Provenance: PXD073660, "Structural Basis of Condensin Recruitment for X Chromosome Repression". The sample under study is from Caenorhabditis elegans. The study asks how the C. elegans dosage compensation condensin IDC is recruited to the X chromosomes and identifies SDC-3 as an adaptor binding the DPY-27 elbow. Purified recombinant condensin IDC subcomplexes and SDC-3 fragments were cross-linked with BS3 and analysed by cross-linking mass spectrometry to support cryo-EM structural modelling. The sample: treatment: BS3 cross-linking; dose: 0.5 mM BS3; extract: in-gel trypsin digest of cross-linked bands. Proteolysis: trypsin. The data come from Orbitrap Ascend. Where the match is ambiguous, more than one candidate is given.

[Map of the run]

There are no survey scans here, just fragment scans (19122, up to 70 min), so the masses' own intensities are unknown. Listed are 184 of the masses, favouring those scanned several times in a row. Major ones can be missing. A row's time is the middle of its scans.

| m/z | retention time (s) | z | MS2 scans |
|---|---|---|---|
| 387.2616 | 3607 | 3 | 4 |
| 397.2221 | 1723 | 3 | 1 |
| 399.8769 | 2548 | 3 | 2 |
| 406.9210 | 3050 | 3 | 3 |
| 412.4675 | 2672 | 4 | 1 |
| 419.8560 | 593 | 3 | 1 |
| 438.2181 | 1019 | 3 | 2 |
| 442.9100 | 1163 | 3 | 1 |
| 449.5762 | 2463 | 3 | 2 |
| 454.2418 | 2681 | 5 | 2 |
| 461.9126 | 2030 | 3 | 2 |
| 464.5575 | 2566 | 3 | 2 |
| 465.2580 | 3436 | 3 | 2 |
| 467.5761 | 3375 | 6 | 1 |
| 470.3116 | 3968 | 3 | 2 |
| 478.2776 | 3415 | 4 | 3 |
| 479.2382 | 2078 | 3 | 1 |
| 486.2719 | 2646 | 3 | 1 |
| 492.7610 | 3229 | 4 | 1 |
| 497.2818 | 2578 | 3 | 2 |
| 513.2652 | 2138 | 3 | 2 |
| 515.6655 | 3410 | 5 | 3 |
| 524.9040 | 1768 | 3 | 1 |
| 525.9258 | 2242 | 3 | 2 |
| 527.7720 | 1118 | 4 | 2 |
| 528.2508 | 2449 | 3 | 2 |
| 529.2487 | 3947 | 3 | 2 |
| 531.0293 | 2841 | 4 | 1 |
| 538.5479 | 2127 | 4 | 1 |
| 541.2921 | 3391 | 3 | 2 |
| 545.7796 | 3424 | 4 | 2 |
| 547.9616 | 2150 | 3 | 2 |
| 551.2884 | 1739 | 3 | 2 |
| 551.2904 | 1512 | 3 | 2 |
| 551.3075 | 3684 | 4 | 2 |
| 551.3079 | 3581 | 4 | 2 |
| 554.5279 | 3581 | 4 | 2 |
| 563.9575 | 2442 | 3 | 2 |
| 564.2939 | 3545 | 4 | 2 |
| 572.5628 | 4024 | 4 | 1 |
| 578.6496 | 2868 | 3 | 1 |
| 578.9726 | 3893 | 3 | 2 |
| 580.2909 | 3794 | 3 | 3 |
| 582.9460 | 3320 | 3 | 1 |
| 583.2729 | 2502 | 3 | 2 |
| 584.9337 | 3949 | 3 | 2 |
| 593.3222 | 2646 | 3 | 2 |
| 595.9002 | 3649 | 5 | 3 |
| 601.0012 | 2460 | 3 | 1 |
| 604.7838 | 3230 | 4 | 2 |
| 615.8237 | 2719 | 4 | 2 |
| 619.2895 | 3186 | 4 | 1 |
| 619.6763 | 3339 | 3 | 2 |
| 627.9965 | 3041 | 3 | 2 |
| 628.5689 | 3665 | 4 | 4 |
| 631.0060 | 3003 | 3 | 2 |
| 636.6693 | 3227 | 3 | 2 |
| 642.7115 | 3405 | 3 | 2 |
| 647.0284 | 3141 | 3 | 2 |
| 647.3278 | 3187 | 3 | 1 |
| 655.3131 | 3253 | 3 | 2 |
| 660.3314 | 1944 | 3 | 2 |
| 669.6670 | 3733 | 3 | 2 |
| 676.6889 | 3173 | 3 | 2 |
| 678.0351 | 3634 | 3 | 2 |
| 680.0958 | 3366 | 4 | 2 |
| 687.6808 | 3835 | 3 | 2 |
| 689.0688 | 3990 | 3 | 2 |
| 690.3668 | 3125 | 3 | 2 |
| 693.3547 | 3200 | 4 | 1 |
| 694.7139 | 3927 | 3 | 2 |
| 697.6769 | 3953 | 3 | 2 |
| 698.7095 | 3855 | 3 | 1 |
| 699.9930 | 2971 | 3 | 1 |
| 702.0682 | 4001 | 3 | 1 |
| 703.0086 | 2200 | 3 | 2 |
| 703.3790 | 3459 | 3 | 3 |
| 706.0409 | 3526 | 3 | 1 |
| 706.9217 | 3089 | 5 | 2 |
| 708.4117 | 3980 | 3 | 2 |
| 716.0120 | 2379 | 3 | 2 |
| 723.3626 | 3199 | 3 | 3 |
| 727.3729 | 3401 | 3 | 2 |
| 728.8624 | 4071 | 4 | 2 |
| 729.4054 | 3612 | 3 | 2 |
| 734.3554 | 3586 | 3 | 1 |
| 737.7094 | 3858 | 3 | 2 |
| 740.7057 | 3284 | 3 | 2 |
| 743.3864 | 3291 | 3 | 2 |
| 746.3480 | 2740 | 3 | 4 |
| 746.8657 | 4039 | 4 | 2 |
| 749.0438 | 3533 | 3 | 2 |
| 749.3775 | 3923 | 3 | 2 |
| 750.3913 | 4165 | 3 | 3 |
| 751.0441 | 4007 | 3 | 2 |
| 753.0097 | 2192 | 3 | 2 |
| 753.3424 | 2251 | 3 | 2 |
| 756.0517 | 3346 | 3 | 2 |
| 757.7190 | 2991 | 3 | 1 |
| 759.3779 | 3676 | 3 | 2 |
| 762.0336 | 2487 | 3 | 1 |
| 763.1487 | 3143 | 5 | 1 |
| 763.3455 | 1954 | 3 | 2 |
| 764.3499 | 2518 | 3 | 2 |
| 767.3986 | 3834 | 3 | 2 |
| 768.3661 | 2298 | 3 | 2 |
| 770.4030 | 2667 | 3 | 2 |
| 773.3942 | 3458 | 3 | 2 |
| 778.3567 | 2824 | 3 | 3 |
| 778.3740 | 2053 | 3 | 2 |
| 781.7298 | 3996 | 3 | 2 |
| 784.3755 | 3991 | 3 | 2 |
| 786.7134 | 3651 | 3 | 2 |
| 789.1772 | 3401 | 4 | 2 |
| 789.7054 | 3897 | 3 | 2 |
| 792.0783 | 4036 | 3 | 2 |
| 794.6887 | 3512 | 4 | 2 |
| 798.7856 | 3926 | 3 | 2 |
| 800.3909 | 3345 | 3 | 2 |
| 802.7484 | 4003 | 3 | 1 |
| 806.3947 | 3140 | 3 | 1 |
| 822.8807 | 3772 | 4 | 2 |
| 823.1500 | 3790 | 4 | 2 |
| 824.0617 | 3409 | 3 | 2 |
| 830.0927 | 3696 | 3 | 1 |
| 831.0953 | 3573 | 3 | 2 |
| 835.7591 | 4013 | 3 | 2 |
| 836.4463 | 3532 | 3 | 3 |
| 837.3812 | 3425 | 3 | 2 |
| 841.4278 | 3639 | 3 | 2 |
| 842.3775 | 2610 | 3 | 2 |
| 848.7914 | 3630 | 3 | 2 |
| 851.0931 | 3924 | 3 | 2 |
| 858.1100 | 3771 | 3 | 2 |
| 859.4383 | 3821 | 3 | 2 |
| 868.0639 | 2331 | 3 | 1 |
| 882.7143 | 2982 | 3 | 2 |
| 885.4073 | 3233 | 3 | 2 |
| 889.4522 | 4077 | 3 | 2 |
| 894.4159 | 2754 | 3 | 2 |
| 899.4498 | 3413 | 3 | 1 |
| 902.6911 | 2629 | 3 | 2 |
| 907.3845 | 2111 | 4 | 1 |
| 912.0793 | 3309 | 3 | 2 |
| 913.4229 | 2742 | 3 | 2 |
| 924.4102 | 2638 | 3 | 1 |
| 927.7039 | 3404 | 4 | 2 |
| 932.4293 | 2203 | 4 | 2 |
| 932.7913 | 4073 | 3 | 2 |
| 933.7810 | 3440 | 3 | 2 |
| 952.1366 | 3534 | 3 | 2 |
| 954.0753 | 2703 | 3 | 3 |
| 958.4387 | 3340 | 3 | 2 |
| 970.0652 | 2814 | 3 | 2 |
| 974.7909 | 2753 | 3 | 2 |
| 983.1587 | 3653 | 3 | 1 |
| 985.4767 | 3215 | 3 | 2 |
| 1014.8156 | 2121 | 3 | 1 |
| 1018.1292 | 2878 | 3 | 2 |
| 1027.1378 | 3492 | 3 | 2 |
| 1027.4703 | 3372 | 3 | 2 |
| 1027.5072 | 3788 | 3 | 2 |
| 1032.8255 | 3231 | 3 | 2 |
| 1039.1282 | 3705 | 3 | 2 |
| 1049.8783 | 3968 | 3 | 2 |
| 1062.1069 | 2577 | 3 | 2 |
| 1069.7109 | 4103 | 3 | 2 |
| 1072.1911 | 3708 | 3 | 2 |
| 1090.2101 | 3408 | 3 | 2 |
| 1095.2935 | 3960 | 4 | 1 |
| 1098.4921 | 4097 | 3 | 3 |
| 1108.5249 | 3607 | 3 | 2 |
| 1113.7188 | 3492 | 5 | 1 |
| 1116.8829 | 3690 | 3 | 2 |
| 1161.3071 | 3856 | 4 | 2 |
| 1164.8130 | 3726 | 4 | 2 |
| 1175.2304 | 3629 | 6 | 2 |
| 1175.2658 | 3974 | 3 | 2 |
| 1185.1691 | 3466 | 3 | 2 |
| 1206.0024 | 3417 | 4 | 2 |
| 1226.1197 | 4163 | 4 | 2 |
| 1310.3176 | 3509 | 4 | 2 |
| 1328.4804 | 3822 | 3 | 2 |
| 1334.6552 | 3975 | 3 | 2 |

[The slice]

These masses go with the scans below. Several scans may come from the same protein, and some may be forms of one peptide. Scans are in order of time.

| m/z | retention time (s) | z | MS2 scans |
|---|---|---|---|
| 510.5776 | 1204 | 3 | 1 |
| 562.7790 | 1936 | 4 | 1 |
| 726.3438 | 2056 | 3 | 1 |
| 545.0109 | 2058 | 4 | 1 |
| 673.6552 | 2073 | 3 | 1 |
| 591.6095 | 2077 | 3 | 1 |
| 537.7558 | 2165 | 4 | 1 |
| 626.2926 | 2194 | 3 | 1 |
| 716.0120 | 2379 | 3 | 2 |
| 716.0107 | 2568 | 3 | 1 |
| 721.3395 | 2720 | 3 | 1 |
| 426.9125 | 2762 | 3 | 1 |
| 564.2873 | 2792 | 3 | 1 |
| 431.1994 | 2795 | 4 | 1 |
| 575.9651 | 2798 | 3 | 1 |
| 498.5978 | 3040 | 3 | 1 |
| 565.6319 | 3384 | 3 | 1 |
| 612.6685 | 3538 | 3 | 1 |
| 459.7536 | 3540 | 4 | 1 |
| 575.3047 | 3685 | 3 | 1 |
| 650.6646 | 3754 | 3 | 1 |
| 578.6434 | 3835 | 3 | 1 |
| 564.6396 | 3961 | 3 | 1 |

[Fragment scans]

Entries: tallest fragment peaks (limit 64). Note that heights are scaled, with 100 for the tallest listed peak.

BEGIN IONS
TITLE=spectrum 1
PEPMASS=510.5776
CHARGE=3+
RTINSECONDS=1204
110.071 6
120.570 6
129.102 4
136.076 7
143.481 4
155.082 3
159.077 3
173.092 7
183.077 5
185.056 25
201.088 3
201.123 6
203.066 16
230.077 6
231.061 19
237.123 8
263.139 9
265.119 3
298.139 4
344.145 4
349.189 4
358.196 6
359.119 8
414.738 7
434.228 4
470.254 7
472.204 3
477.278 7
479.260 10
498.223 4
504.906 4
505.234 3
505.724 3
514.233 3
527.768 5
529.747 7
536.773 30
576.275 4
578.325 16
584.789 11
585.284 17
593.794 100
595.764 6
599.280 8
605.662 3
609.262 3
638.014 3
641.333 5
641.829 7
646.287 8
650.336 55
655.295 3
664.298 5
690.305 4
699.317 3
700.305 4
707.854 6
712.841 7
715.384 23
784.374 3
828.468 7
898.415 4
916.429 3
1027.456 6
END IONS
Top hit: DDINDEIHTSSRK
ID confidence: 0.99
Also possible: none in contention
Source protein: Condensin complex subunit capg-1 (capg-1, G5EFJ4)
Marked peaks: [(593.794, "y10 2+"), (650.336, "y11 2+"), (536.773, "y9 2+"), (715.384, "y6"), (231.061, "b2"), (585.284, "y10-NH3 2+"), (578.325, "y5"), (203.066, "a2"), (584.789, "y10-H2O 2+"), (479.260, "y8 2+"), (359.119, "int. NDE"), (470.254, "y8-H2O 2+"), (414.738, "y7 2+"), (641.829, "y11-NH3 2+"), (828.468, "y7"), (477.278, "y4"), (358.196, "y6 2+"), (110.071, "Imm-H"), (230.077, "int. ND"), (707.854, "y12 2+"), (527.768, "y9-H2O 2+"), (641.333, "y11-H2O 2+"), (129.102, "y1-H2O"), (504.906, "prec-NH3 3+"), (349.189, "y6-H2O 2+"), (344.145, "b3"), (472.204, "int. INDE")]

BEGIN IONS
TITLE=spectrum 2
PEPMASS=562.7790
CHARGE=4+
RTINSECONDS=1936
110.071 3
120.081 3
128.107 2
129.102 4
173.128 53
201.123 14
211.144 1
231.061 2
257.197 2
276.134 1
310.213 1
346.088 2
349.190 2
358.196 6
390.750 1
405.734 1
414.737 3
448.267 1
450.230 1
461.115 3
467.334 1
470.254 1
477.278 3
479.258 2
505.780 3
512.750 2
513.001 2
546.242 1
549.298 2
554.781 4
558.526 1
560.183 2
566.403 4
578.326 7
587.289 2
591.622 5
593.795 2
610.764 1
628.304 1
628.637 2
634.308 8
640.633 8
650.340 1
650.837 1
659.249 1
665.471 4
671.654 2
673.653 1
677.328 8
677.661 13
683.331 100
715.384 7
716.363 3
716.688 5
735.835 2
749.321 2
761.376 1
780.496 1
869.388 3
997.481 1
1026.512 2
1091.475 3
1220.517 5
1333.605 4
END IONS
Against scan 1, the neutral mass is about 718.38 Da heavier. The peaks in common include scan 1's y4, y5, y6, y6 2+, y7 2+, y8 2+, y10 2+ and y11 2+.
Top hit: TVFQSRDDINDEIHTSSRK
ID confidence: 0.99
Also possible: none in contention
Source protein: Condensin complex subunit capg-1 (capg-1, G5EFJ4)
Marked peaks: [(683.331, "y17 3+"), (173.128, "a2"), (201.123, "b2"), (634.308, "y16 3+"), (715.384, "y6"), (578.326, "y5"), (358.196, "y6 2+"), (591.622, "y15 3+"), (129.102, "y1-H2O"), (120.081, "Imm-F"), (414.737, "y7 2+"), (110.071, "Imm-H"), (477.278, "y4"), (349.190, "y6-H2O 2+"), (479.258, "y8 2+"), (231.061, "int. DD"), (513.001, "y17 4+ M+1"), (593.795, "y10 2+"), (512.750, "y17 4+"), (650.340, "y11 2+"), (650.837, "y11 2+ M+1"), (276.134, "int. FQ"), (405.734, "y7-H2O 2+"), (470.254, "y8-H2O 2+"), (558.526, "prec-NH3 4+")]

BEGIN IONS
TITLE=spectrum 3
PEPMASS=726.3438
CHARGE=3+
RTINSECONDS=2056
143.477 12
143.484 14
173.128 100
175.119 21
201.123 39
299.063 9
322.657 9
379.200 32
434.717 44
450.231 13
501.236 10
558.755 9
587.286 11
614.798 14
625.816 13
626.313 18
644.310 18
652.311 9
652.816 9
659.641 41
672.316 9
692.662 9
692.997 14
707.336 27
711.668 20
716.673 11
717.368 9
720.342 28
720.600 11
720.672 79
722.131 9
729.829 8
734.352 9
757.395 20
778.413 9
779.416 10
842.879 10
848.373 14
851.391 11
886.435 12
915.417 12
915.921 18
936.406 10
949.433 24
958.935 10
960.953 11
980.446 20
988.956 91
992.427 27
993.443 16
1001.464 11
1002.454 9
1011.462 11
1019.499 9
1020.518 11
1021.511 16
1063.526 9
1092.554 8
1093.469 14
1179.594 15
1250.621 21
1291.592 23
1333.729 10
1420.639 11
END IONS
Against scan 2, this peptide measures about 71.08 Da lighter. Recurring here: that scan's b2. Moved by the same mass, divided by the ion's charge: that scan's y6 to 644.310 (y5 here), y6 2+ to 322.657 (y5 2+ here), y7 2+ to 379.200 (y6 2+ here), y11 2+ to 614.798 (y10 2+ here), y17 3+ to 659.641 (y16 3+ here).
Top hit: TVFQSRDDINDEIH[Carbamidomethyl]TSSR
ID confidence: 0.90
Also possible: none in contention
Source protein: Condensin complex subunit capg-1 (capg-1, G5EFJ4)
Marked peaks: [(173.128, "a2"), (988.956, "y16 2+"), (720.672, "prec-NH3 3+"), (434.717, "y7-H2O 2+"), (659.641, "y16 3+"), (201.123, "b2"), (379.200, "y6 2+"), (720.342, "prec-H2O 3+"), (949.433, "b8"), (1291.592, "b11"), (175.119, "y1"), (757.395, "y6"), (980.446, "y16-NH3 2+"), (915.921, "y15 2+ M+1"), (644.310, "y5"), (993.443, "b17-NH3 2+"), (614.798, "y10 2+"), (692.997, "y17 3+ M+1"), (450.231, "y4"), (886.435, "y7"), (915.417, "y15 2+"), (851.391, "y14 2+"), (1001.464, "y8"), (1420.639, "b12"), (842.879, "y14-NH3 2+"), (501.236, "y8 2+"), (672.316, "y11 2+"), (692.662, "y17 3+"), (322.657, "y5 2+"), (729.829, "y12 2+")]

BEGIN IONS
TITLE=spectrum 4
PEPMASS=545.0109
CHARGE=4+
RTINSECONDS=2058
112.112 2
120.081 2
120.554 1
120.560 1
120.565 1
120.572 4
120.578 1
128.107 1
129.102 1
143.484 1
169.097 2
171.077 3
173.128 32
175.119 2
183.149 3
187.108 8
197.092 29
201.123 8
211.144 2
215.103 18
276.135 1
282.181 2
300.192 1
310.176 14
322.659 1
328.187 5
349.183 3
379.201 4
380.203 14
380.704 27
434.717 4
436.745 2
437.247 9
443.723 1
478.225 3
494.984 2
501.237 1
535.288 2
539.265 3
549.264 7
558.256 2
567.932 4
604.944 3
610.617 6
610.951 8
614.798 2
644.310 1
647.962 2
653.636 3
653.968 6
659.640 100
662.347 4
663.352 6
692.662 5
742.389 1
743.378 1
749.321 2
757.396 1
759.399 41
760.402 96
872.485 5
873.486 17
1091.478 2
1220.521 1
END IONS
Same neutral mass as scan 3, in a different charge state and at about the same time. Shared peaks include scan 3's y5, y5 2+, y6, y6 2+, y8 2+, y10 2+, y16 3+ and y17 3+.
Top hit: TVFQSRDDINDEIH[Carbamidomethyl]TSSR
ID confidence: 0.75
Also possible: none in contention
Source protein: Condensin complex subunit capg-1 (capg-1, G5EFJ4), if the peptide is right
Marked peaks: [(659.640, "y16 3+"), (173.128, "a2"), (201.123, "b2"), (610.951, "y15 3+ M+1"), (610.617, "y15 3+"), (692.662, "y17 3+"), (567.932, "y14 3+"), (434.717, "y7-H2O 2+"), (379.201, "y6 2+"), (349.183, "y3"), (120.081, "Imm-F"), (614.798, "y10 2+"), (558.256, "y9 2+"), (175.119, "y1"), (494.984, "y16 4+"), (322.659, "y5 2+"), (644.310, "y5"), (501.237, "y8 2+"), (443.723, "y7 2+"), (757.396, "y6")]

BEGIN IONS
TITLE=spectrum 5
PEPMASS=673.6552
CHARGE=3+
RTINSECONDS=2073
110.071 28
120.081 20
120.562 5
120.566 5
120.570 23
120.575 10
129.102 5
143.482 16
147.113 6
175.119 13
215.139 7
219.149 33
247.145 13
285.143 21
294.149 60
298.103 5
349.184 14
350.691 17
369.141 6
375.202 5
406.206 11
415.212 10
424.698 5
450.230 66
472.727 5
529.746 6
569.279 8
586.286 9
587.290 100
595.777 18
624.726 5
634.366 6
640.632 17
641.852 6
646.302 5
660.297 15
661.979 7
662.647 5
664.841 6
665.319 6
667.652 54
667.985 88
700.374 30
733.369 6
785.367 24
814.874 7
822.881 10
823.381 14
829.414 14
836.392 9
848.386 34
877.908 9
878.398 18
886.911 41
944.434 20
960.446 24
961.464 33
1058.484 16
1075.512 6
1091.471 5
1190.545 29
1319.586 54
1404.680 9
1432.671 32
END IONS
Top hit: VFQSRDDINDEIHTSSR
ID confidence: 0.99
Also possible: none in contention
Source protein: Condensin complex subunit capg-1 (capg-1, G5EFJ4)
Marked peaks: [(587.290, "y5"), (667.985, "prec-NH3 3+"), (450.230, "y4"), (294.149, "y5 2+"), (667.652, "prec-H2O 3+"), (1319.586, "b11"), (886.911, "y15 2+"), (848.386, "b7"), (219.149, "a2"), (1432.671, "b12"), (700.374, "y6"), (1190.545, "b10"), (110.071, "Imm-H"), (785.367, "b13 2+"), (960.446, "y16 2+"), (285.143, "y5-H2O 2+"), (120.081, "Imm-F"), (944.434, "y8"), (595.777, "b10 2+"), (878.398, "y15-NH3 2+"), (350.691, "y6 2+"), (640.632, "y16 3+"), (1058.484, "y9"), (660.297, "b11 2+"), (823.381, "y14 2+ M+1"), (349.184, "y3"), (829.414, "y7"), (175.119, "y1"), (247.145, "b2"), (406.206, "y7-H2O 2+"), (822.881, "y14 2+"), (415.212, "y7 2+"), (586.286, "y10 2+"), (877.908, "y15-H2O 2+"), (1404.680, "a12"), (569.279, "y5-H2O"), (1075.512, "b9"), (529.746, "y9 2+"), (733.369, "b6"), (375.202, "b3"), (472.727, "y8 2+"), (424.698, "b7 2+")]

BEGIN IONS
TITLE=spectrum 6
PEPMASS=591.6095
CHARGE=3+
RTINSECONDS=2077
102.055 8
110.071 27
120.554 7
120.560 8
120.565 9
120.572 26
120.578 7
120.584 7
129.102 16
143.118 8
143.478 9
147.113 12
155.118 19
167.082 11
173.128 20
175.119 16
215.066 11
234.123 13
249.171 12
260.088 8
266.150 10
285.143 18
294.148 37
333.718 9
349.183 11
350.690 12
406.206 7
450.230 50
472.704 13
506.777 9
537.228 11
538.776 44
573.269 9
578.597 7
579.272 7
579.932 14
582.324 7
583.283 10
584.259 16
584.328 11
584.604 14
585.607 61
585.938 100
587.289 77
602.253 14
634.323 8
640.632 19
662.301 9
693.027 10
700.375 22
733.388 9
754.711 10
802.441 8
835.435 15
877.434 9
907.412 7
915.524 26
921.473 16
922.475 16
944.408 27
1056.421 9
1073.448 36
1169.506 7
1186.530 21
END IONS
Against scan 5, the neutral mass is about 246.14 Da lighter. Shared peaks include that scan's y1, y3, y4, y5, y5 2+, y6 and y6 2+. Moved by the same mass, divided by the ion's charge: scan 5's b7 to 602.253 (b5 here), b10 to 944.408 (b8 here), b10 2+ to 472.704 (b8 2+ here), b11 to 1073.448 (b9 here), b11 2+ to 537.228 (b9 2+ here).
Top hit: QSRDDINDEIHTSSR
ID confidence: 0.99
Also possible: none in contention
Source protein: Condensin complex subunit capg-1 (capg-1, G5EFJ4)
Marked peaks: [(585.938, "prec-NH3 3+"), (587.289, "y5"), (585.607, "prec-H2O 3+"), (450.230, "y4"), (294.148, "y5 2+"), (1073.448, "b9"), (944.408, "b8"), (110.071, "Imm-H"), (700.375, "y6"), (1186.530, "b10"), (285.143, "y5-H2O 2+"), (175.119, "y1"), (602.253, "b5"), (472.704, "b8 2+"), (350.690, "y6 2+"), (349.183, "y3"), (537.228, "b9 2+"), (1056.421, "b9-NH3"), (662.301, "b11 2+"), (102.055, "Imm-E"), (1169.506, "b10-NH3"), (406.206, "y7-H2O 2+")]

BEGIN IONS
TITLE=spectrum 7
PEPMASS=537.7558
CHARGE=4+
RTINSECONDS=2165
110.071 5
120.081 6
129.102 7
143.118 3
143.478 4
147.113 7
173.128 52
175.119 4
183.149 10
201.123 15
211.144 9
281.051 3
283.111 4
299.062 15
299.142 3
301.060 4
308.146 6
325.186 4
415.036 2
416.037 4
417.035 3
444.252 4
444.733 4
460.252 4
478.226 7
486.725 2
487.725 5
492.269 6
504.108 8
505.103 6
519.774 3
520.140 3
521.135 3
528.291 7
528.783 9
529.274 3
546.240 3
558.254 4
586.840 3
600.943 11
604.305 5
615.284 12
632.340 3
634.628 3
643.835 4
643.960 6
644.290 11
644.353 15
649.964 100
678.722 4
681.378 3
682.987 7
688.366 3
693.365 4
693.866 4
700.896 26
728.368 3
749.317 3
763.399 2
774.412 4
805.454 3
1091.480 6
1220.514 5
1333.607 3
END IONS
Top hit: TVFQSRDDINDEIHTS[Formyl]SR
ID confidence: 0.35
Also possible: TVFQSRDDINDEIHTSS[Formyl]R (0.35); TVFQSRDDINDEIHT[Formyl]SSR (0.20)
The fragments leave the site open.
Source protein: Condensin complex subunit capg-1 (capg-1, G5EFJ4)
Marked peaks (first sequence): [(649.964, "y16 3+"), (173.128, "a2"), (201.123, "b2"), (615.284, "y5"), (600.943, "y15 3+"), (478.226, "y4"), (682.987, "y17 3+"), (120.081, "Imm-F"), (308.146, "y5 2+"), (110.071, "Imm-H"), (487.725, "y16 4+"), (175.119, "y1"), (558.254, "y14 3+"), (728.368, "y6"), (299.142, "y5-H2O 2+"), (486.725, "y8 2+")]

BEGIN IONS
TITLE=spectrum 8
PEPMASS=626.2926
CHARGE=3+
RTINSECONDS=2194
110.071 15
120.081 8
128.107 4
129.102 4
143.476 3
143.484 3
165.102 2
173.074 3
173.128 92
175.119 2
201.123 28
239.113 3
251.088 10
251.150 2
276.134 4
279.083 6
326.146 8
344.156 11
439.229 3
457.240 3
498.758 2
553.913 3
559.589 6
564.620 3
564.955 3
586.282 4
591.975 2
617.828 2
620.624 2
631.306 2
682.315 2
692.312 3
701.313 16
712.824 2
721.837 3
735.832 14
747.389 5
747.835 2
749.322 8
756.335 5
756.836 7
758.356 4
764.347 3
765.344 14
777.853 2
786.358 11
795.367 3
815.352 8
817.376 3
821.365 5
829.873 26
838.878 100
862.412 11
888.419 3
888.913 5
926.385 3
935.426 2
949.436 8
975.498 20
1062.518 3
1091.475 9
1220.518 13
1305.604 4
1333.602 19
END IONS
Compared with scan 3, the neutral mass is about 300.15 Da lighter. Recurring here: that scan's b2 and b8. Shifted by that mass, divided by the ion's charge: that scan's y5 to 344.156 (y3 here), y6 to 457.240 (y4 here), y7 to 586.282 (y5 here), y8 to 701.313 (y6 here), y15 2+ to 765.344 (y13 2+ here).
Top hit: TVFQSRDDINDEIHTS
ID confidence: 0.99
Also possible: none in contention
Source protein: Condensin complex subunit capg-1 (capg-1, G5EFJ4)
Marked peaks: [(838.878, "y14 2+"), (173.128, "a2"), (201.123, "b2"), (829.873, "y14-H2O 2+"), (701.313, "y6"), (110.071, "Imm-H"), (765.344, "y13 2+"), (344.156, "y3"), (120.081, "Imm-F"), (949.436, "b8"), (326.146, "y3-H2O"), (815.352, "y7"), (756.836, "y13-NH3 2+"), (559.589, "y14 3+"), (888.913, "y15 2+ M+1"), (756.335, "y13-H2O 2+"), (276.134, "int. FQ"), (758.356, "b13-H2O 2+"), (586.282, "y5"), (457.240, "y4"), (239.113, "int. HT"), (817.376, "b7-NH3"), (692.312, "y12-H2O 2+"), (1062.518, "b9"), (888.419, "y15 2+"), (439.229, "y4-H2O"), (251.150, "int. IH"), (620.624, "prec-NH3 3+")]

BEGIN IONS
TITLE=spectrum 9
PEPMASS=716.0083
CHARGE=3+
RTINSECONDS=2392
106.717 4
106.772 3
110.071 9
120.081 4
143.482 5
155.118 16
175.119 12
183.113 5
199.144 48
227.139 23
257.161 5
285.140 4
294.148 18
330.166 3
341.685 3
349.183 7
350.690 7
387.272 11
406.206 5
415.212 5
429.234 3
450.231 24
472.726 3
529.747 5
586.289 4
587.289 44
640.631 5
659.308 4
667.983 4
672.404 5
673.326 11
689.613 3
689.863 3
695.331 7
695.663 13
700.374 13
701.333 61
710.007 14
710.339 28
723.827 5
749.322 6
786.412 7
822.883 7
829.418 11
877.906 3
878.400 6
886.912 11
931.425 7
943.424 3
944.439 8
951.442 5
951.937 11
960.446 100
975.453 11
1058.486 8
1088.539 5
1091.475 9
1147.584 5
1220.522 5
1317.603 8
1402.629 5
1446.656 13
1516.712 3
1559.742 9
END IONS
Compared with scan 5, the neutral mass is about 127.06 Da heavier. Shared peaks include scan 5's y8 2+, y9, y9 2+, y10 2+, y14 2+, y15 2+, y16 2+ and y16 3+. Shifted by that mass, divided by the ion's charge: that scan's b7 to 975.453 (b8 here), b10 to 1317.603 (b11 here), b10 2+ to 659.308 (b11 2+ here), b11 to 1446.656 (b12 here), b11 2+ to 723.827 (b12 2+ here).
Top hit: [Delta:H(2)C(2)]-TVFQSRDDINDEIHTSSR
ID confidence: 0.80
Also possible: none in contention
Source protein: Condensin complex subunit capg-1 (capg-1, G5EFJ4), if the peptide is right
Marked peaks: [(960.446, "y16 2+"), (199.144, "a2"), (587.289, "y5"), (710.339, "prec-NH3 3+"), (450.231, "y4"), (227.139, "b2"), (294.148, "y5 2+"), (710.007, "prec-H2O 3+"), (1446.656, "b12"), (700.374, "y6"), (175.119, "y1"), (951.937, "y16-NH3 2+"), (886.912, "y15 2+"), (975.453, "b8"), (829.418, "y7"), (1559.742, "b13"), (110.071, "Imm-H"), (944.439, "y8"), (1058.486, "y9"), (1317.603, "b11"), (822.883, "y14 2+"), (350.690, "y6 2+"), (349.183, "y3"), (878.400, "y15-NH3 2+"), (1088.539, "b9"), (951.442, "y16-H2O 2+"), (640.631, "y16 3+"), (415.212, "y7 2+"), (406.206, "y7-H2O 2+"), (723.827, "b12 2+"), (529.747, "y9 2+"), (659.308, "b11 2+"), (285.140, "y5-H2O 2+"), (586.289, "y10 2+"), (120.081, "Imm-F"), (341.685, "y6-H2O 2+"), (472.726, "y8 2+"), (877.906, "y15-H2O 2+")]

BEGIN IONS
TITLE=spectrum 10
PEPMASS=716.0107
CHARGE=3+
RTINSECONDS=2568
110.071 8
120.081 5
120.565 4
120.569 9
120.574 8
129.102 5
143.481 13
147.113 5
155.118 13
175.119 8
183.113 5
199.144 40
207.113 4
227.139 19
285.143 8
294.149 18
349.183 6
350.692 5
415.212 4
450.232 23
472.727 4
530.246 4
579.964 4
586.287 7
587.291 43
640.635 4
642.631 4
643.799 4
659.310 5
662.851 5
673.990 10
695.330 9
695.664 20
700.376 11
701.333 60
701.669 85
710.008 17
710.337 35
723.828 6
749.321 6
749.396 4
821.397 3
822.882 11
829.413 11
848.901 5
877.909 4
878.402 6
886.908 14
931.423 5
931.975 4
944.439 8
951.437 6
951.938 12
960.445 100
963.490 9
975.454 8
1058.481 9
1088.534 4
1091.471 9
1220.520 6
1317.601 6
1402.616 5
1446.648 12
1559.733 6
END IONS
Relative to scan 5, the neutral mass is about 127.07 Da heavier. The peaks in common include that scan's y8, y8 2+, y9, y10 2+, y14 2+, y15 2+, y16 2+ and y16 3+. Moved by the same mass, divided by the ion's charge: scan 5's b7 to 975.454 (b8 here), b10 to 1317.601 (b11 here), b10 2+ to 659.310 (b11 2+ here), b11 to 1446.648 (b12 here), b11 2+ to 723.828 (b12 2+ here).
Top hit: [Delta:H(2)C(2)]-TVFQSRDDINDEIHTSSR
ID confidence: 0.65
Also possible: none in contention
Source protein: Condensin complex subunit capg-1 (capg-1, G5EFJ4), if the peptide is right
Marked peaks: [(960.445, "y16 2+"), (587.291, "y5"), (199.144, "a2"), (710.337, "prec-NH3 3+"), (450.232, "y4"), (227.139, "b2"), (294.149, "y5 2+"), (710.008, "prec-H2O 3+"), (886.908, "y15 2+"), (951.938, "y16-NH3 2+"), (1446.648, "b12"), (822.882, "y14 2+"), (700.376, "y6"), (829.413, "y7"), (1058.481, "y9"), (175.119, "y1"), (975.454, "b8"), (110.071, "Imm-H"), (944.439, "y8"), (285.143, "y5-H2O 2+"), (586.287, "y10 2+"), (723.828, "b12 2+"), (878.402, "y15-NH3 2+"), (1317.601, "b11"), (1559.733, "b13"), (349.183, "y3"), (951.437, "y16-H2O 2+"), (848.901, "b14 2+"), (120.081, "Imm-F"), (659.310, "b11 2+"), (350.692, "y6 2+"), (640.635, "y16 3+"), (643.799, "y11 2+"), (1088.534, "b9"), (472.727, "y8 2+"), (877.909, "y15-H2O 2+"), (415.212, "y7 2+")]

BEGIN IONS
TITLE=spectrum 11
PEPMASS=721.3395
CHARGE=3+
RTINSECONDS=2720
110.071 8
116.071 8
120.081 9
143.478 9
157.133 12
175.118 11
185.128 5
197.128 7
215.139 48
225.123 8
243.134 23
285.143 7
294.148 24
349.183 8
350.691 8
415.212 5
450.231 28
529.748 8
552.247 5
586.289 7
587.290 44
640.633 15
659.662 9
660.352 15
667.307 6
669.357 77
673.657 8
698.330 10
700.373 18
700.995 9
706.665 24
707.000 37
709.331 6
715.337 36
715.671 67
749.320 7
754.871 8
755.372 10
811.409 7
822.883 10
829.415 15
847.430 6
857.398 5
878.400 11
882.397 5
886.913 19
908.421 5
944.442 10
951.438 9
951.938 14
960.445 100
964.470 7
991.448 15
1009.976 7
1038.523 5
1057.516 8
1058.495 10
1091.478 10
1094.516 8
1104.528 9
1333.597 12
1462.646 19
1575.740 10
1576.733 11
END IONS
Relative to scan 5, this peptide measures about 143.05 Da heavier. Shared peaks include scan 5's y8, y9, y9 2+, y10 2+, y14 2+, y15 2+, y16 2+ and y16 3+. Shifted by that mass, divided by the ion's charge: that scan's b7 to 991.448 (b8 here), b10 to 1333.597 (b11 here), b10 2+ to 667.307 (b11 2+ here), b11 to 1462.646 (b12 here), b12 to 1575.740 (b13 here).
Top hit: [Acetyl]-TVFQSRDDINDEIHTSSR
ID confidence: 0.80
Also possible: none in contention
Source protein: Condensin complex subunit capg-1 (capg-1, G5EFJ4), if the peptide is right
Marked peaks: [(960.445, "y16 2+"), (715.671, "prec-NH3 3+"), (215.139, "a2"), (587.290, "y5"), (715.337, "prec-H2O 3+"), (450.231, "y4"), (294.148, "y5 2+"), (243.134, "b2"), (1462.646, "b12"), (886.913, "y15 2+"), (700.373, "y6"), (991.448, "b8"), (640.633, "y16 3+"), (829.415, "y7"), (951.938, "y16-NH3 2+"), (1333.597, "b11"), (175.118, "y1"), (878.400, "y15-NH3 2+"), (1576.733, "b13 M+1"), (1058.495, "y9"), (1575.740, "b13"), (822.883, "y14 2+"), (944.442, "y8"), (1104.528, "b9"), (951.438, "y16-H2O 2+"), (120.081, "Imm-F"), (225.123, "b2-H2O"), (529.748, "y9 2+"), (110.071, "Imm-H"), (349.183, "y3"), (350.691, "y6 2+"), (673.657, "y17 3+"), (116.071, "a1"), (586.289, "y10 2+"), (811.409, "y7-H2O"), (1009.976, "y17 2+"), (285.143, "y5-H2O 2+"), (667.307, "b11 2+"), (415.212, "y7 2+")]

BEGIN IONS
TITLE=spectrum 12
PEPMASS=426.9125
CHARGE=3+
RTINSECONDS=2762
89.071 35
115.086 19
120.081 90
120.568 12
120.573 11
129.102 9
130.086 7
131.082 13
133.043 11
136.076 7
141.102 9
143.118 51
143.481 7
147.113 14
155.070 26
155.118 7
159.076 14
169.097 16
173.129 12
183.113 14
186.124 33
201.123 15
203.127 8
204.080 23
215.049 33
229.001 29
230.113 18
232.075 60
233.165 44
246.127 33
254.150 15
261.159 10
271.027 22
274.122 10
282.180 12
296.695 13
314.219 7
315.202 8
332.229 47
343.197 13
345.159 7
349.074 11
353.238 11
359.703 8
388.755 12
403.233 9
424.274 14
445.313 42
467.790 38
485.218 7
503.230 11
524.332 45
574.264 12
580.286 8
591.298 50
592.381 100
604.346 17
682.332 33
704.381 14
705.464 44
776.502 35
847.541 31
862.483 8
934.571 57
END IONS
Top hit: AC[Carbamidomethyl]ISAALFIK[Carbamidomethyl]K
ID confidence: 0.90
Also possible: none in contention
Source protein: Condensin complex subunit capg-1 (capg-1, G5EFJ4)
Marked peaks: [(592.381, "y4"), (120.081, "Imm-F"), (232.075, "b2"), (934.571, "y8"), (332.229, "y2"), (524.332, "y9 2+"), (233.165, "int. LF-CO"), (705.464, "y5"), (445.313, "y3"), (467.790, "y8 2+"), (776.502, "y6"), (246.127, "int. C[Carbamidomethyl]I-CO"), (847.541, "y7"), (204.080, "a2"), (230.113, "int. SAA"), (604.346, "y10 2+"), (201.123, "int. IS"), (147.113, "y1"), (159.076, "int. SA"), (183.113, "int. IS-H2O"), (424.274, "y7 2+"), (343.197, "int. ISAA"), (131.082, "int. SA-CO"), (296.695, "y4 2+"), (173.129, "int. IS-CO"), (574.264, "b6"), (388.755, "y6 2+"), (503.230, "b5"), (353.238, "y5 2+"), (133.043, "Imm-C(cam)"), (261.159, "int. LF"), (274.122, "int. C[Carbamidomethyl]I"), (129.102, "y1-H2O"), (403.233, "y10 3+"), (315.202, "y2-NH3"), (345.159, "b3"), (314.219, "y2-H2O"), (130.086, "y1-NH3"), (485.218, "b5-H2O")]

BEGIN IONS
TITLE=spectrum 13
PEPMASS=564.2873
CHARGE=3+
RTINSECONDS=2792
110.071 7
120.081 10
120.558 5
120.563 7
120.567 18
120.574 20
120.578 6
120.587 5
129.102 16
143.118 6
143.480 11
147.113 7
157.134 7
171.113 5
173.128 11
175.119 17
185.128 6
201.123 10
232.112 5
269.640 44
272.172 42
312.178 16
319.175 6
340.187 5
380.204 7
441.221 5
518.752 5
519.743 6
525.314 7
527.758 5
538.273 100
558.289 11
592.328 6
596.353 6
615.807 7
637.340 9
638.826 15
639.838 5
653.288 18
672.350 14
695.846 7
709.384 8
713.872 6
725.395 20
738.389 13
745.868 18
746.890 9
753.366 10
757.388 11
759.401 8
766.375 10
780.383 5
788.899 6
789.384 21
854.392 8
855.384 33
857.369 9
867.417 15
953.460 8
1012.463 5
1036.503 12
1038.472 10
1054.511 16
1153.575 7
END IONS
Top hit: LSM[Oxidation]IIEEVTVPEHR, carrying a sodium ion in place of a proton (+21.982 Da) at an undetermined site
ID confidence: 0.90
Also possible: none in contention
Source protein: Condensin complex subunit capg-1 (capg-1, G5EFJ4)
Marked peaks: [(538.273, "y4"), (269.640, "y4 2+"), (789.384, "y13 2+"), (745.868, "y12 2+"), (175.119, "y1"), (312.178, "y2"), (1054.511, "b9"), (672.350, "y11 2+"), (738.389, "y6"), (1036.503, "b9-H2O"), (173.128, "a2"), (757.388, "y13-CH4SO 2+"), (201.123, "b2"), (637.340, "y5"), (854.392, "b7"), (953.460, "b8"), (1153.575, "b10"), (615.807, "y10 2+"), (110.071, "Imm-H"), (319.175, "y5 2+"), (713.872, "y12-CH4SO 2+"), (441.221, "y3"), (780.383, "y13-H2O 2+")]

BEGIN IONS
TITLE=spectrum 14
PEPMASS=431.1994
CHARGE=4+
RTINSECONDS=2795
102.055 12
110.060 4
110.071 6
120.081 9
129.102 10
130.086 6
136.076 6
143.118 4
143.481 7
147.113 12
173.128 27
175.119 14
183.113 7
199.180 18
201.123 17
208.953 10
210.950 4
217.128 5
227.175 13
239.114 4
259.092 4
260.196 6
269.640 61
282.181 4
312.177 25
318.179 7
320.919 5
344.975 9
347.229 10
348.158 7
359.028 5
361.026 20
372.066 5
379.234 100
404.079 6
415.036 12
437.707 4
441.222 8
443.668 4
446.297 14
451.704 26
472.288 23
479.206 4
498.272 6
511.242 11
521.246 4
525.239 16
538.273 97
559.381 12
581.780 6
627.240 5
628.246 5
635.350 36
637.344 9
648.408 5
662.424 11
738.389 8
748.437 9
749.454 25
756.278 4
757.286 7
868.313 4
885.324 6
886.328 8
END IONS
Compared with scan 13, the neutral mass is about 30.93 Da heavier. Recurring here: scan 13's b2, y1, y2, y3, y4, y4 2+, y5 and y6. Shifted by that mass: that scan's b7 to 885.324.
Top hit: LSM[Oxidation]IIEEVTVPEHR with an iron(III) ion in place of three protons (+52.911 Da); the site is not settled
ID confidence: 0.90
Also possible: none in contention
Source protein: Condensin complex subunit capg-1 (capg-1, G5EFJ4)
Marked peaks: [(538.273, "y4"), (269.640, "y4 2+"), (173.128, "a2"), (312.177, "y2"), (201.123, "b2"), (175.119, "y1"), (102.055, "Imm-E"), (637.344, "y5"), (738.389, "y6"), (441.222, "y3"), (348.158, "b3"), (183.113, "b2-H2O"), (885.324, "b7"), (110.071, "Imm-H"), (756.278, "b6"), (521.246, "y4-NH3")]

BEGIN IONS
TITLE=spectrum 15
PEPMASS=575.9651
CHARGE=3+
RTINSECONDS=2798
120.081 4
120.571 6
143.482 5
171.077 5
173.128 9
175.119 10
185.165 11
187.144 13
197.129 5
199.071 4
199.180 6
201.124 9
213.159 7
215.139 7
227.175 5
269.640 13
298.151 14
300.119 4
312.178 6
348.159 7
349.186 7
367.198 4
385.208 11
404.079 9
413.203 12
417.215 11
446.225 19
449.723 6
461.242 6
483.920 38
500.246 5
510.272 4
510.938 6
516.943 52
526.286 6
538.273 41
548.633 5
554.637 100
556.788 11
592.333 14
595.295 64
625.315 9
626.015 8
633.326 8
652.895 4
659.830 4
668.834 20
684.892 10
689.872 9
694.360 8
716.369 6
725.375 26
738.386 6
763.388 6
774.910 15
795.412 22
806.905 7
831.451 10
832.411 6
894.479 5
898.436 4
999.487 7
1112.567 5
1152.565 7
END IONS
Relative to scan 14, the neutral mass is about 4.10 Da heavier. The peaks in common include scan 14's b2, b3, y1 and y2.
Top hit: LSM[Oxidation]IIEEVTVPE[Carbamidomethyl]HR
ID confidence: 0.65
Also possible: LSM[Oxidation]IIEEVTVPEH[Carbamidomethyl]R (0.10)
The fragments leave the site open.
Source protein: Condensin complex subunit capg-1 (capg-1, G5EFJ4), if the peptide is right
Marked peaks (first sequence): [(554.637, "prec-CH4SO 3+"), (595.295, "y4"), (538.273, "y13 3+"), (795.412, "y6"), (774.910, "y13-CH4SO 2+"), (298.151, "y4 2+"), (175.119, "y1"), (689.872, "y11 2+"), (201.124, "b2"), (173.128, "a2"), (694.360, "y5"), (633.326, "y10 2+"), (348.159, "b3"), (806.905, "y13 2+"), (1152.565, "y9"), (832.411, "b7"), (312.178, "y2"), (763.388, "y12 2+"), (461.242, "b4"), (894.479, "y7")]

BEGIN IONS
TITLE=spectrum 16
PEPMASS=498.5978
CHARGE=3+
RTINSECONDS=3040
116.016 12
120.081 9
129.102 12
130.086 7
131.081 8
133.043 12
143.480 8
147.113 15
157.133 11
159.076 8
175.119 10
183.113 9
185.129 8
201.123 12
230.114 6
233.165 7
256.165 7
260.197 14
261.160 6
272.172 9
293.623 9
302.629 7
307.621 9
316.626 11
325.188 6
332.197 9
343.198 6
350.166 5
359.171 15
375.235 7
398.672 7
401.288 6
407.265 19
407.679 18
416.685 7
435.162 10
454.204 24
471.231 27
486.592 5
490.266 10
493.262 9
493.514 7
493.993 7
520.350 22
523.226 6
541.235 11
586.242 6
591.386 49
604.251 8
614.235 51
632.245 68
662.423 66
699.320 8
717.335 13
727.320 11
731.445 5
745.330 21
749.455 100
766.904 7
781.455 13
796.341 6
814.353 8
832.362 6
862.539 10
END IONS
Top hit: EDRAC[Carbamidomethyl]ISAALFIK
ID confidence: 0.99
Also possible: none in contention
Source protein: Condensin complex subunit capg-1 (capg-1, G5EFJ4)
Marked peaks: [(749.455, "y7"), (632.245, "b5"), (662.423, "y6"), (614.235, "b5-H2O"), (591.386, "y5"), (454.204, "b4-H2O"), (520.350, "y4"), (745.330, "b6"), (407.265, "y3"), (407.679, "b7-H2O 2+"), (147.113, "y1"), (260.197, "y2"), (717.335, "a6"), (129.102, "y1-H2O"), (201.123, "int. IS"), (133.043, "Imm-C(cam)"), (316.626, "b5 2+"), (157.133, "int. AL-CO"), (727.320, "b6-H2O"), (862.539, "y8"), (183.113, "int. IS-H2O"), (120.081, "Imm-F"), (332.197, "int. ALF"), (307.621, "b5-H2O 2+"), (185.129, "int. AL"), (604.251, "a5"), (131.081, "int. SA-CO"), (814.353, "b7-H2O"), (159.076, "int. SA"), (416.685, "b7 2+"), (256.165, "int. AAL"), (375.235, "y7 2+"), (233.165, "int. LF-CO"), (130.086, "y1-NH3"), (832.362, "b7"), (261.160, "int. LF"), (230.114, "int. SAA"), (343.198, "int. ISAA"), (731.445, "y7-H2O")]

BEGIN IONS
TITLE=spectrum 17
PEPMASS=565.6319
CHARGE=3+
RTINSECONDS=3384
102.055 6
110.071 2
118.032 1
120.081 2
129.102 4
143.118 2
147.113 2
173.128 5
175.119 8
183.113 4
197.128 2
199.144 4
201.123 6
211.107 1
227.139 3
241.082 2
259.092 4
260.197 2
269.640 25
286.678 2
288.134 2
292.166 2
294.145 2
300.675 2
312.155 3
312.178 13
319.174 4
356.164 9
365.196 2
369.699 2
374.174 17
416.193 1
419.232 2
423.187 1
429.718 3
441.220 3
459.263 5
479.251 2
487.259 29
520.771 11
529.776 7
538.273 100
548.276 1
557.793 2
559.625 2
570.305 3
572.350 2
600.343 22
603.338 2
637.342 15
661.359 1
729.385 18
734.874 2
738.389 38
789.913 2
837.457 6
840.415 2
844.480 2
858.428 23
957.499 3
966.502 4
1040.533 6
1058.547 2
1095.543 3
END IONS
Relative to scan 13, the neutral mass is about 4.03 Da heavier. Recurring here: that scan's y1, y2, y3, y4, y4 2+, y5, y5 2+ and y6. Moved by the same mass: scan 13's b7 to 858.428, b8 to 957.499, b9 to 1058.547.
Top hit: [Delta:H(2)C(2)]-LSM[Oxidation]IIEEVTVPEHR
ID confidence: 0.90
Also possible: none in contention
Source protein: Condensin complex subunit capg-1 (capg-1, G5EFJ4)
Marked peaks: [(538.273, "y4"), (738.389, "y6"), (487.259, "b4"), (269.640, "y4 2+"), (858.428, "b7"), (600.343, "b5"), (729.385, "b6"), (374.174, "b3"), (637.342, "y5"), (312.178, "y2"), (356.164, "b3-H2O"), (175.119, "y1"), (102.055, "Imm-E"), (201.123, "int. VT"), (837.457, "y7"), (1040.533, "b9-H2O"), (173.128, "int. VT-CO"), (459.263, "a4"), (259.092, "int. EE"), (319.174, "y5 2+"), (183.113, "int. VT-H2O"), (199.144, "a2"), (966.502, "y8"), (957.499, "b8"), (1095.543, "y9"), (441.220, "y3"), (227.139, "b2"), (241.082, "int. EE-H2O"), (734.874, "y12 2+"), (840.415, "b7-H2O"), (559.625, "prec-H2O 3+"), (369.699, "y6 2+"), (1058.547, "b9"), (572.350, "a5"), (419.232, "y7 2+"), (197.128, "int. VP"), (110.071, "Imm-H"), (548.276, "y9 2+"), (661.359, "y11 2+")]

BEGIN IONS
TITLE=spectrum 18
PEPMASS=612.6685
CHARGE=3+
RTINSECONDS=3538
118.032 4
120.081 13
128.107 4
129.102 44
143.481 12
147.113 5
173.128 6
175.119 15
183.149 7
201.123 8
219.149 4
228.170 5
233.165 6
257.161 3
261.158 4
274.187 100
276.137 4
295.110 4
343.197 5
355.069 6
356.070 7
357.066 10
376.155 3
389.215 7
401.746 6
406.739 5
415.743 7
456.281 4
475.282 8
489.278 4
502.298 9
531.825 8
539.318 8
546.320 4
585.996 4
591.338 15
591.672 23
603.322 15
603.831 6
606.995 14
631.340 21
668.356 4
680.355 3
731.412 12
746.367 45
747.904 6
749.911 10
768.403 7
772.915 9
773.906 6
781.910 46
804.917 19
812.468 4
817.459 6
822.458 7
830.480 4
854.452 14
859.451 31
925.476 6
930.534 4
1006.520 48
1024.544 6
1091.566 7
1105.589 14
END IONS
Top hit: KVDLM[Oxidation]KVFLDEIDVR
ID confidence: 0.99
Also possible: none in contention
Source protein: Condensin complex subunit capg-1 (capg-1, G5EFJ4)
Marked peaks: [(274.187, "y2"), (1006.520, "y8"), (781.910, "b13 2+"), (746.367, "y6"), (859.451, "y7"), (591.672, "prec-CH4SO 3+ M+1"), (631.340, "y5"), (804.917, "y13 2+"), (591.338, "prec-CH4SO 3+"), (175.119, "y1"), (603.322, "b5"), (606.995, "prec-NH3 3+"), (854.452, "y14 2+"), (1105.589, "y9"), (120.081, "Imm-F"), (731.412, "b6"), (502.298, "y4"), (772.915, "y13-CH4SO 2+"), (539.318, "b5-CH4SO"), (389.215, "y3"), (415.743, "b7 2+"), (822.458, "y14-CH4SO 2+"), (233.165, "int. FL-CO"), (228.170, "b2"), (406.739, "b7-H2O 2+"), (343.197, "b3"), (261.158, "int. FL"), (812.468, "b7-H2O"), (489.278, "b8 2+"), (830.480, "b7"), (276.137, "int. M[Oxidation]K"), (456.281, "b4"), (257.161, "y2-NH3"), (376.155, "int. DLM[Oxidation]")]

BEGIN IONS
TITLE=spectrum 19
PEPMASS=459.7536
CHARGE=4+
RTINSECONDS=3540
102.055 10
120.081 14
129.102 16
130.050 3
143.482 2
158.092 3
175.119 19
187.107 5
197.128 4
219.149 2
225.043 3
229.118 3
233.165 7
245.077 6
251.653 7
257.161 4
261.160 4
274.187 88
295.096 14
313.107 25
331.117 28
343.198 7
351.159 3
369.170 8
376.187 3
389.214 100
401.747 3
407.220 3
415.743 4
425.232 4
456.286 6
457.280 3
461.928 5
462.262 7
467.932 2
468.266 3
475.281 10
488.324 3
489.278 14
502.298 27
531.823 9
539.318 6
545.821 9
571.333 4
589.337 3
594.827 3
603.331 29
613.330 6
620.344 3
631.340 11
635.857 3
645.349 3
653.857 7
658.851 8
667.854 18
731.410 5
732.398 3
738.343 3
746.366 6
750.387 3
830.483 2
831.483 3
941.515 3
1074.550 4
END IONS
Same neutral mass as scan 18, in a different charge state and at about the same time. The peaks in common include scan 18's b7 2+, b8 2+, y1, y2, y3, y4, y5 and y6.
Top hit: KVDLM[Oxidation]KVFLDEIDVR
ID confidence: 0.99
Also possible: none in contention
Source protein: Condensin complex subunit capg-1 (capg-1, G5EFJ4)
Marked peaks: [(389.214, "y3"), (274.187, "y2"), (603.331, "b10 2+"), (502.298, "y4"), (175.119, "y1"), (667.854, "b11 2+"), (489.278, "b8 2+"), (120.081, "Imm-F"), (631.340, "y5"), (102.055, "Imm-E"), (545.821, "b9 2+"), (658.851, "b11-H2O 2+"), (251.653, "y4 2+"), (233.165, "int. FL-CO"), (343.198, "b3"), (746.366, "y6"), (245.077, "int. DE"), (539.318, "b5-CH4SO"), (613.330, "y5-H2O"), (456.286, "b4"), (731.410, "b6"), (261.160, "int. FL"), (257.161, "y2-NH3"), (415.743, "b7 2+"), (229.118, "int. DL"), (376.187, "int. FLD"), (158.092, "y1-NH3"), (488.324, "int. KVFL"), (831.483, "b7 M+1"), (830.483, "b7")]

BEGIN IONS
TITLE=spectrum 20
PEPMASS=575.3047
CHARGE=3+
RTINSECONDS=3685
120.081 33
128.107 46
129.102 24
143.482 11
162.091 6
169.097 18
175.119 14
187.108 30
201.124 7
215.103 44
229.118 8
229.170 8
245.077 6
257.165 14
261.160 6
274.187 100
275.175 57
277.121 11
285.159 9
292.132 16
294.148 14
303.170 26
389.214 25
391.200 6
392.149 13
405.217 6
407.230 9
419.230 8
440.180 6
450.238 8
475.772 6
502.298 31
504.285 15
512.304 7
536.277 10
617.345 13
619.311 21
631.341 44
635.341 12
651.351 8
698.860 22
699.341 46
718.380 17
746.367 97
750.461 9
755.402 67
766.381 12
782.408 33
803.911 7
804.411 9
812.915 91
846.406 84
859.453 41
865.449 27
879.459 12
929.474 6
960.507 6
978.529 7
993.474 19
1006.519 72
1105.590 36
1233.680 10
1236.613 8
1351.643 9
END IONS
Compared with scan 18, this peptide measures about 112.09 Da lighter. Recurring here: scan 18's y2, y3, y4, y5, y6, y7, y8 and y9. Shifted by that mass: that scan's b6 to 619.311 (b5 here), b7 to 718.380 (b6 here).
Top hit: VDLM[Dioxidation]KVFLDEIDVR
ID confidence: 0.90
Also possible: none in contention
Source protein: Condensin complex subunit capg-1 (capg-1, G5EFJ4)
Marked peaks: [(274.187, "y2"), (746.367, "y6"), (812.915, "y13 2+"), (1006.519, "y8"), (755.402, "y12 2+"), (631.341, "y5"), (215.103, "b2"), (859.453, "y7"), (1105.590, "y9"), (120.081, "Imm-F"), (502.298, "y4"), (187.108, "a2"), (865.449, "b7"), (389.214, "y3"), (698.860, "y11 2+"), (619.311, "b5"), (718.380, "b6"), (292.132, "int. M[Dioxidation]K"), (504.285, "int. LM[Dioxidation]KV"), (175.119, "y1"), (392.149, "int. DLM[Dioxidation]"), (617.345, "y10 2+"), (766.381, "b13-H2O 2+"), (277.121, "int. LM[Dioxidation]"), (1233.680, "y10"), (804.411, "y13-H2O 2+ M+1"), (229.118, "int. DL"), (803.911, "y13-H2O 2+"), (978.529, "b8"), (201.124, "int. DL-CO"), (261.160, "int. FL"), (405.217, "int. LM[Dioxidation]K"), (245.077, "int. DE"), (391.200, "int. M[Dioxidation]KV")]

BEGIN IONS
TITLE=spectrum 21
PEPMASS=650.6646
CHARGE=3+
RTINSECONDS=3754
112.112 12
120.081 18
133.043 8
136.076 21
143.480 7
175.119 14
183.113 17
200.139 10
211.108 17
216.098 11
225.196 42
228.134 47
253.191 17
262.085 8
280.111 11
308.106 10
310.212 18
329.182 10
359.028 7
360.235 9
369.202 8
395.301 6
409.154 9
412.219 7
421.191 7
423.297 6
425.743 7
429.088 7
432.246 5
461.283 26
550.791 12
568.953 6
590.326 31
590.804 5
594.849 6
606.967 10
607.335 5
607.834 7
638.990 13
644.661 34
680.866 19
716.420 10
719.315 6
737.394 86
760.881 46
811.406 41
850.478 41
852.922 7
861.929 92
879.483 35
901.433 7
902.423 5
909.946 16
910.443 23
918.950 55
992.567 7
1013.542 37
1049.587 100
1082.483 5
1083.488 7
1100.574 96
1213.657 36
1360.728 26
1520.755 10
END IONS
Top hit: INTTC[Carbamidomethyl]FISYIFETGKR
ID confidence: 0.99
Also possible: none in contention
Source protein: Condensin complex subunit capg-1 (capg-1, G5EFJ4)
Marked peaks: [(1100.574, "y9"), (861.929, "y14 2+"), (737.394, "y6"), (918.950, "y15 2+"), (228.134, "b2"), (760.881, "y12 2+"), (811.406, "y13 2+"), (850.478, "y7"), (1013.542, "y8"), (1213.657, "y10"), (644.661, "prec-H2O 3+"), (590.326, "y5"), (1360.728, "y11"), (461.283, "y4"), (910.443, "y15-NH3 2+"), (136.076, "Imm-Y"), (680.866, "y11 2+"), (120.081, "Imm-F"), (211.108, "b2-NH3"), (909.946, "y15-H2O 2+"), (175.119, "y1"), (550.791, "y9 2+"), (216.098, "int. NT"), (280.111, "int. C[Carbamidomethyl]F-CO"), (1520.755, "y12"), (329.182, "b3"), (308.106, "int. C[Carbamidomethyl]F"), (200.139, "a2"), (409.154, "int. TC[Carbamidomethyl]F"), (360.235, "y3"), (369.202, "y6 2+"), (262.085, "int. TC[Carbamidomethyl]"), (133.043, "Imm-C(cam)"), (412.219, "b4-H2O"), (607.834, "y10 2+ M+1"), (425.743, "y7 2+"), (1083.488, "b9-NH3"), (852.922, "y14-H2O 2+"), (421.191, "int. C[Carbamidomethyl]FI"), (719.315, "b6-H2O"), (607.335, "y10 2+")]

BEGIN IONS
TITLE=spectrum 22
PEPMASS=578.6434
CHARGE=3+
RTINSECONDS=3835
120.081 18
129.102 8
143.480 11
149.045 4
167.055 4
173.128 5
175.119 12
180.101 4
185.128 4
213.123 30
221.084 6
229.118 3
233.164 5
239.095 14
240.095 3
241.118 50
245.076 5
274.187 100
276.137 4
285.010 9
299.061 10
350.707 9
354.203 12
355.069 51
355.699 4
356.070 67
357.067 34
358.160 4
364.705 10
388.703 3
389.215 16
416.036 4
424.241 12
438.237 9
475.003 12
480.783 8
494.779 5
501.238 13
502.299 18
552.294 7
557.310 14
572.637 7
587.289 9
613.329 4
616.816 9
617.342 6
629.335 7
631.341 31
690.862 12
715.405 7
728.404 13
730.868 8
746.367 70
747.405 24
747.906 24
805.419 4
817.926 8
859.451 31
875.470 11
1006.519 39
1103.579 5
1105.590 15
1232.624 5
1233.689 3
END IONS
Top hit: [Delta:H(2)C(2)]-VDLM[Oxidation]KVFLDEIDVR
ID confidence: 0.45
Also possible: none in contention
Source protein: Condensin complex subunit capg-1 (capg-1, G5EFJ4), if the peptide is right
Marked peaks: [(274.187, "y2"), (746.367, "y6"), (241.118, "b2"), (1006.519, "y8"), (859.451, "y7"), (631.341, "y5"), (213.123, "a2"), (747.906, "y12 2+ M+1"), (747.405, "y12 2+"), (502.299, "y4"), (120.081, "Imm-F"), (389.215, "y3"), (1105.590, "y9"), (557.310, "prec-CH4SO 3+"), (501.238, "b4"), (728.404, "b6"), (690.862, "y11 2+"), (354.203, "b3"), (175.119, "y1"), (875.470, "b7"), (364.705, "b6 2+"), (616.816, "b10 2+"), (438.237, "b7 2+"), (730.868, "b12 2+"), (552.294, "b9 2+"), (629.335, "b5"), (715.405, "y12-CH4SO 2+"), (572.637, "prec-H2O 3+"), (617.342, "y10 2+"), (494.779, "b8 2+"), (1232.624, "b10"), (245.076, "int. DE"), (1103.579, "b9"), (613.329, "y5-H2O"), (355.699, "b6-H2O 2+"), (276.137, "int. M[Oxidation]K"), (358.160, "int. LDE"), (229.118, "int. DL"), (1233.689, "y10")]

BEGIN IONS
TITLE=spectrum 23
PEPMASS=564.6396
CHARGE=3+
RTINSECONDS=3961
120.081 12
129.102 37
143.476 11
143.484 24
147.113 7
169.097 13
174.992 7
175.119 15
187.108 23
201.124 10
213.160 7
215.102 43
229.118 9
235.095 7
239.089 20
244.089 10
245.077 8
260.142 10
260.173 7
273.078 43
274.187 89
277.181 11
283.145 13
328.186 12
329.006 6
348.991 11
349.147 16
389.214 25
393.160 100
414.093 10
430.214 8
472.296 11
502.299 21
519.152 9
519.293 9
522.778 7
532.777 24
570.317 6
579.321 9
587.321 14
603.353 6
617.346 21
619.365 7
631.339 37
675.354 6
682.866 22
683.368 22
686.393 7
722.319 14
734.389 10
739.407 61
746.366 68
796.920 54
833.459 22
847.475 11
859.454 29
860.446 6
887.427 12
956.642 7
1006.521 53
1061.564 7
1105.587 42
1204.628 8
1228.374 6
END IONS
Relative to scan 20, the neutral mass is about 32.00 Da lighter. Recurring here: scan 20's y3, y4, y5, y6, y7, y8, y9 and y10 2+. Shifted by that mass, divided by the ion's charge: that scan's b5 to 587.321, b6 to 686.393, b7 to 833.459, y11 2+ to 682.866, y12 2+ to 739.407.
Top hit: VDLMKVFLDEIDVR
ID confidence: 0.99
Also possible: none in contention
Source protein: Condensin complex subunit capg-1 (capg-1, G5EFJ4)
Marked peaks: [(274.187, "y2"), (746.366, "y6"), (739.407, "y12 2+"), (796.920, "y13 2+"), (1006.521, "y8"), (215.102, "b2"), (1105.587, "y9"), (631.339, "y5"), (859.454, "y7"), (389.214, "y3"), (187.108, "a2"), (683.368, "y11 2+ M+1"), (833.459, "b7"), (682.866, "y11 2+"), (617.346, "y10 2+"), (502.299, "y4"), (175.119, "y1"), (587.321, "b5"), (120.081, "Imm-F"), (328.186, "b3"), (472.296, "int. LMKV"), (201.124, "int. DL-CO"), (260.142, "int. MK"), (229.118, "int. DL"), (245.077, "int. DE"), (686.393, "b6"), (1061.564, "b9"), (522.778, "b9-NH3 2+")]

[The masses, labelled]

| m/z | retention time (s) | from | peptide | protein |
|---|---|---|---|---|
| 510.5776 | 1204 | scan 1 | DDINDEIHTSSRK | capg-1 |
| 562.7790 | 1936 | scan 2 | TVFQSRDDINDEIHTSSRK | capg-1 |
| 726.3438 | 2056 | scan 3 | TVFQSRDDINDEIH[Carbamidomethyl]TSSR | capg-1 |
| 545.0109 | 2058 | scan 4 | TVFQSRDDINDEIH[Carbamidomethyl]TSSR (uncertain) | capg-1, if the peptide is right |
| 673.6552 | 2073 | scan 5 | VFQSRDDINDEIHTSSR | capg-1 |
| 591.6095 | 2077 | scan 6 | QSRDDINDEIHTSSR | capg-1 |
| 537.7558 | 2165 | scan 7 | TVFQSRDDINDEIHTS[Formyl]SR (site uncertain) | capg-1 |
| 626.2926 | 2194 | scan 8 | TVFQSRDDINDEIHTS | capg-1 |
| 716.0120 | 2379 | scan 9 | [Delta:H(2)C(2)]-TVFQSRDDINDEIHTSSR (uncertain) | capg-1, if the peptide is right |
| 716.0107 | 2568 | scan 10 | [Delta:H(2)C(2)]-TVFQSRDDINDEIHTSSR (uncertain) | capg-1, if the peptide is right |
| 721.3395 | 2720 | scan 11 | [Acetyl]-TVFQSRDDINDEIHTSSR (uncertain) | capg-1, if the peptide is right |
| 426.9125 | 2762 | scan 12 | AC[Carbamidomethyl]ISAALFIK[Carbamidomethyl]K | capg-1 |
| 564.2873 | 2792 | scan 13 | LSM[Oxidation]IIEEVTVPEHR with a sodium ion in place of a proton (+21.982 Da) (unlocalised) | capg-1 |
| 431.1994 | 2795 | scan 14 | LSM[Oxidation]IIEEVTVPEHR and an iron(III) ion in place of three protons (+52.911 Da), position not fixed by the fragments | capg-1 |
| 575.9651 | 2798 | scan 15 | LSM[Oxidation]IIEEVTVPE[Carbamidomethyl]HR (uncertain) | capg-1, if the peptide is right |
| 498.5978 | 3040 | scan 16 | EDRAC[Carbamidomethyl]ISAALFIK | capg-1 |
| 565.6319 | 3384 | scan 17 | [Delta:H(2)C(2)]-LSM[Oxidation]IIEEVTVPEHR | capg-1 |
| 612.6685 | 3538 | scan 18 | KVDLM[Oxidation]KVFLDEIDVR | capg-1 |
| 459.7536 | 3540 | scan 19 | KVDLM[Oxidation]KVFLDEIDVR | capg-1 |
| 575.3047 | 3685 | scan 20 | VDLM[Dioxidation]KVFLDEIDVR | capg-1 |
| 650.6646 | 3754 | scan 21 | INTTC[Carbamidomethyl]FISYIFETGKR | capg-1 |
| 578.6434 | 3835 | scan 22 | [Delta:H(2)C(2)]-VDLM[Oxidation]KVFLDEIDVR (only a guess) | capg-1, if the peptide is right |
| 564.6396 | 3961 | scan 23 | VDLMKVFLDEIDVR | capg-1 |

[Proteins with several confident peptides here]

- Scans 1, 2, 3, 5, 6, 7, 8, 12, 13, 14, 16, 17, 18, 19, 20, 21 and 23: 12 peptides of Condensin complex subunit capg-1 (capg-1, G5EFJ4). These scans cover residues 71-84, 92-110, 125-153 and 197-212 of its 1153 residues. Scans 4, 9, 10, 11, 15 and 22 may belong here too.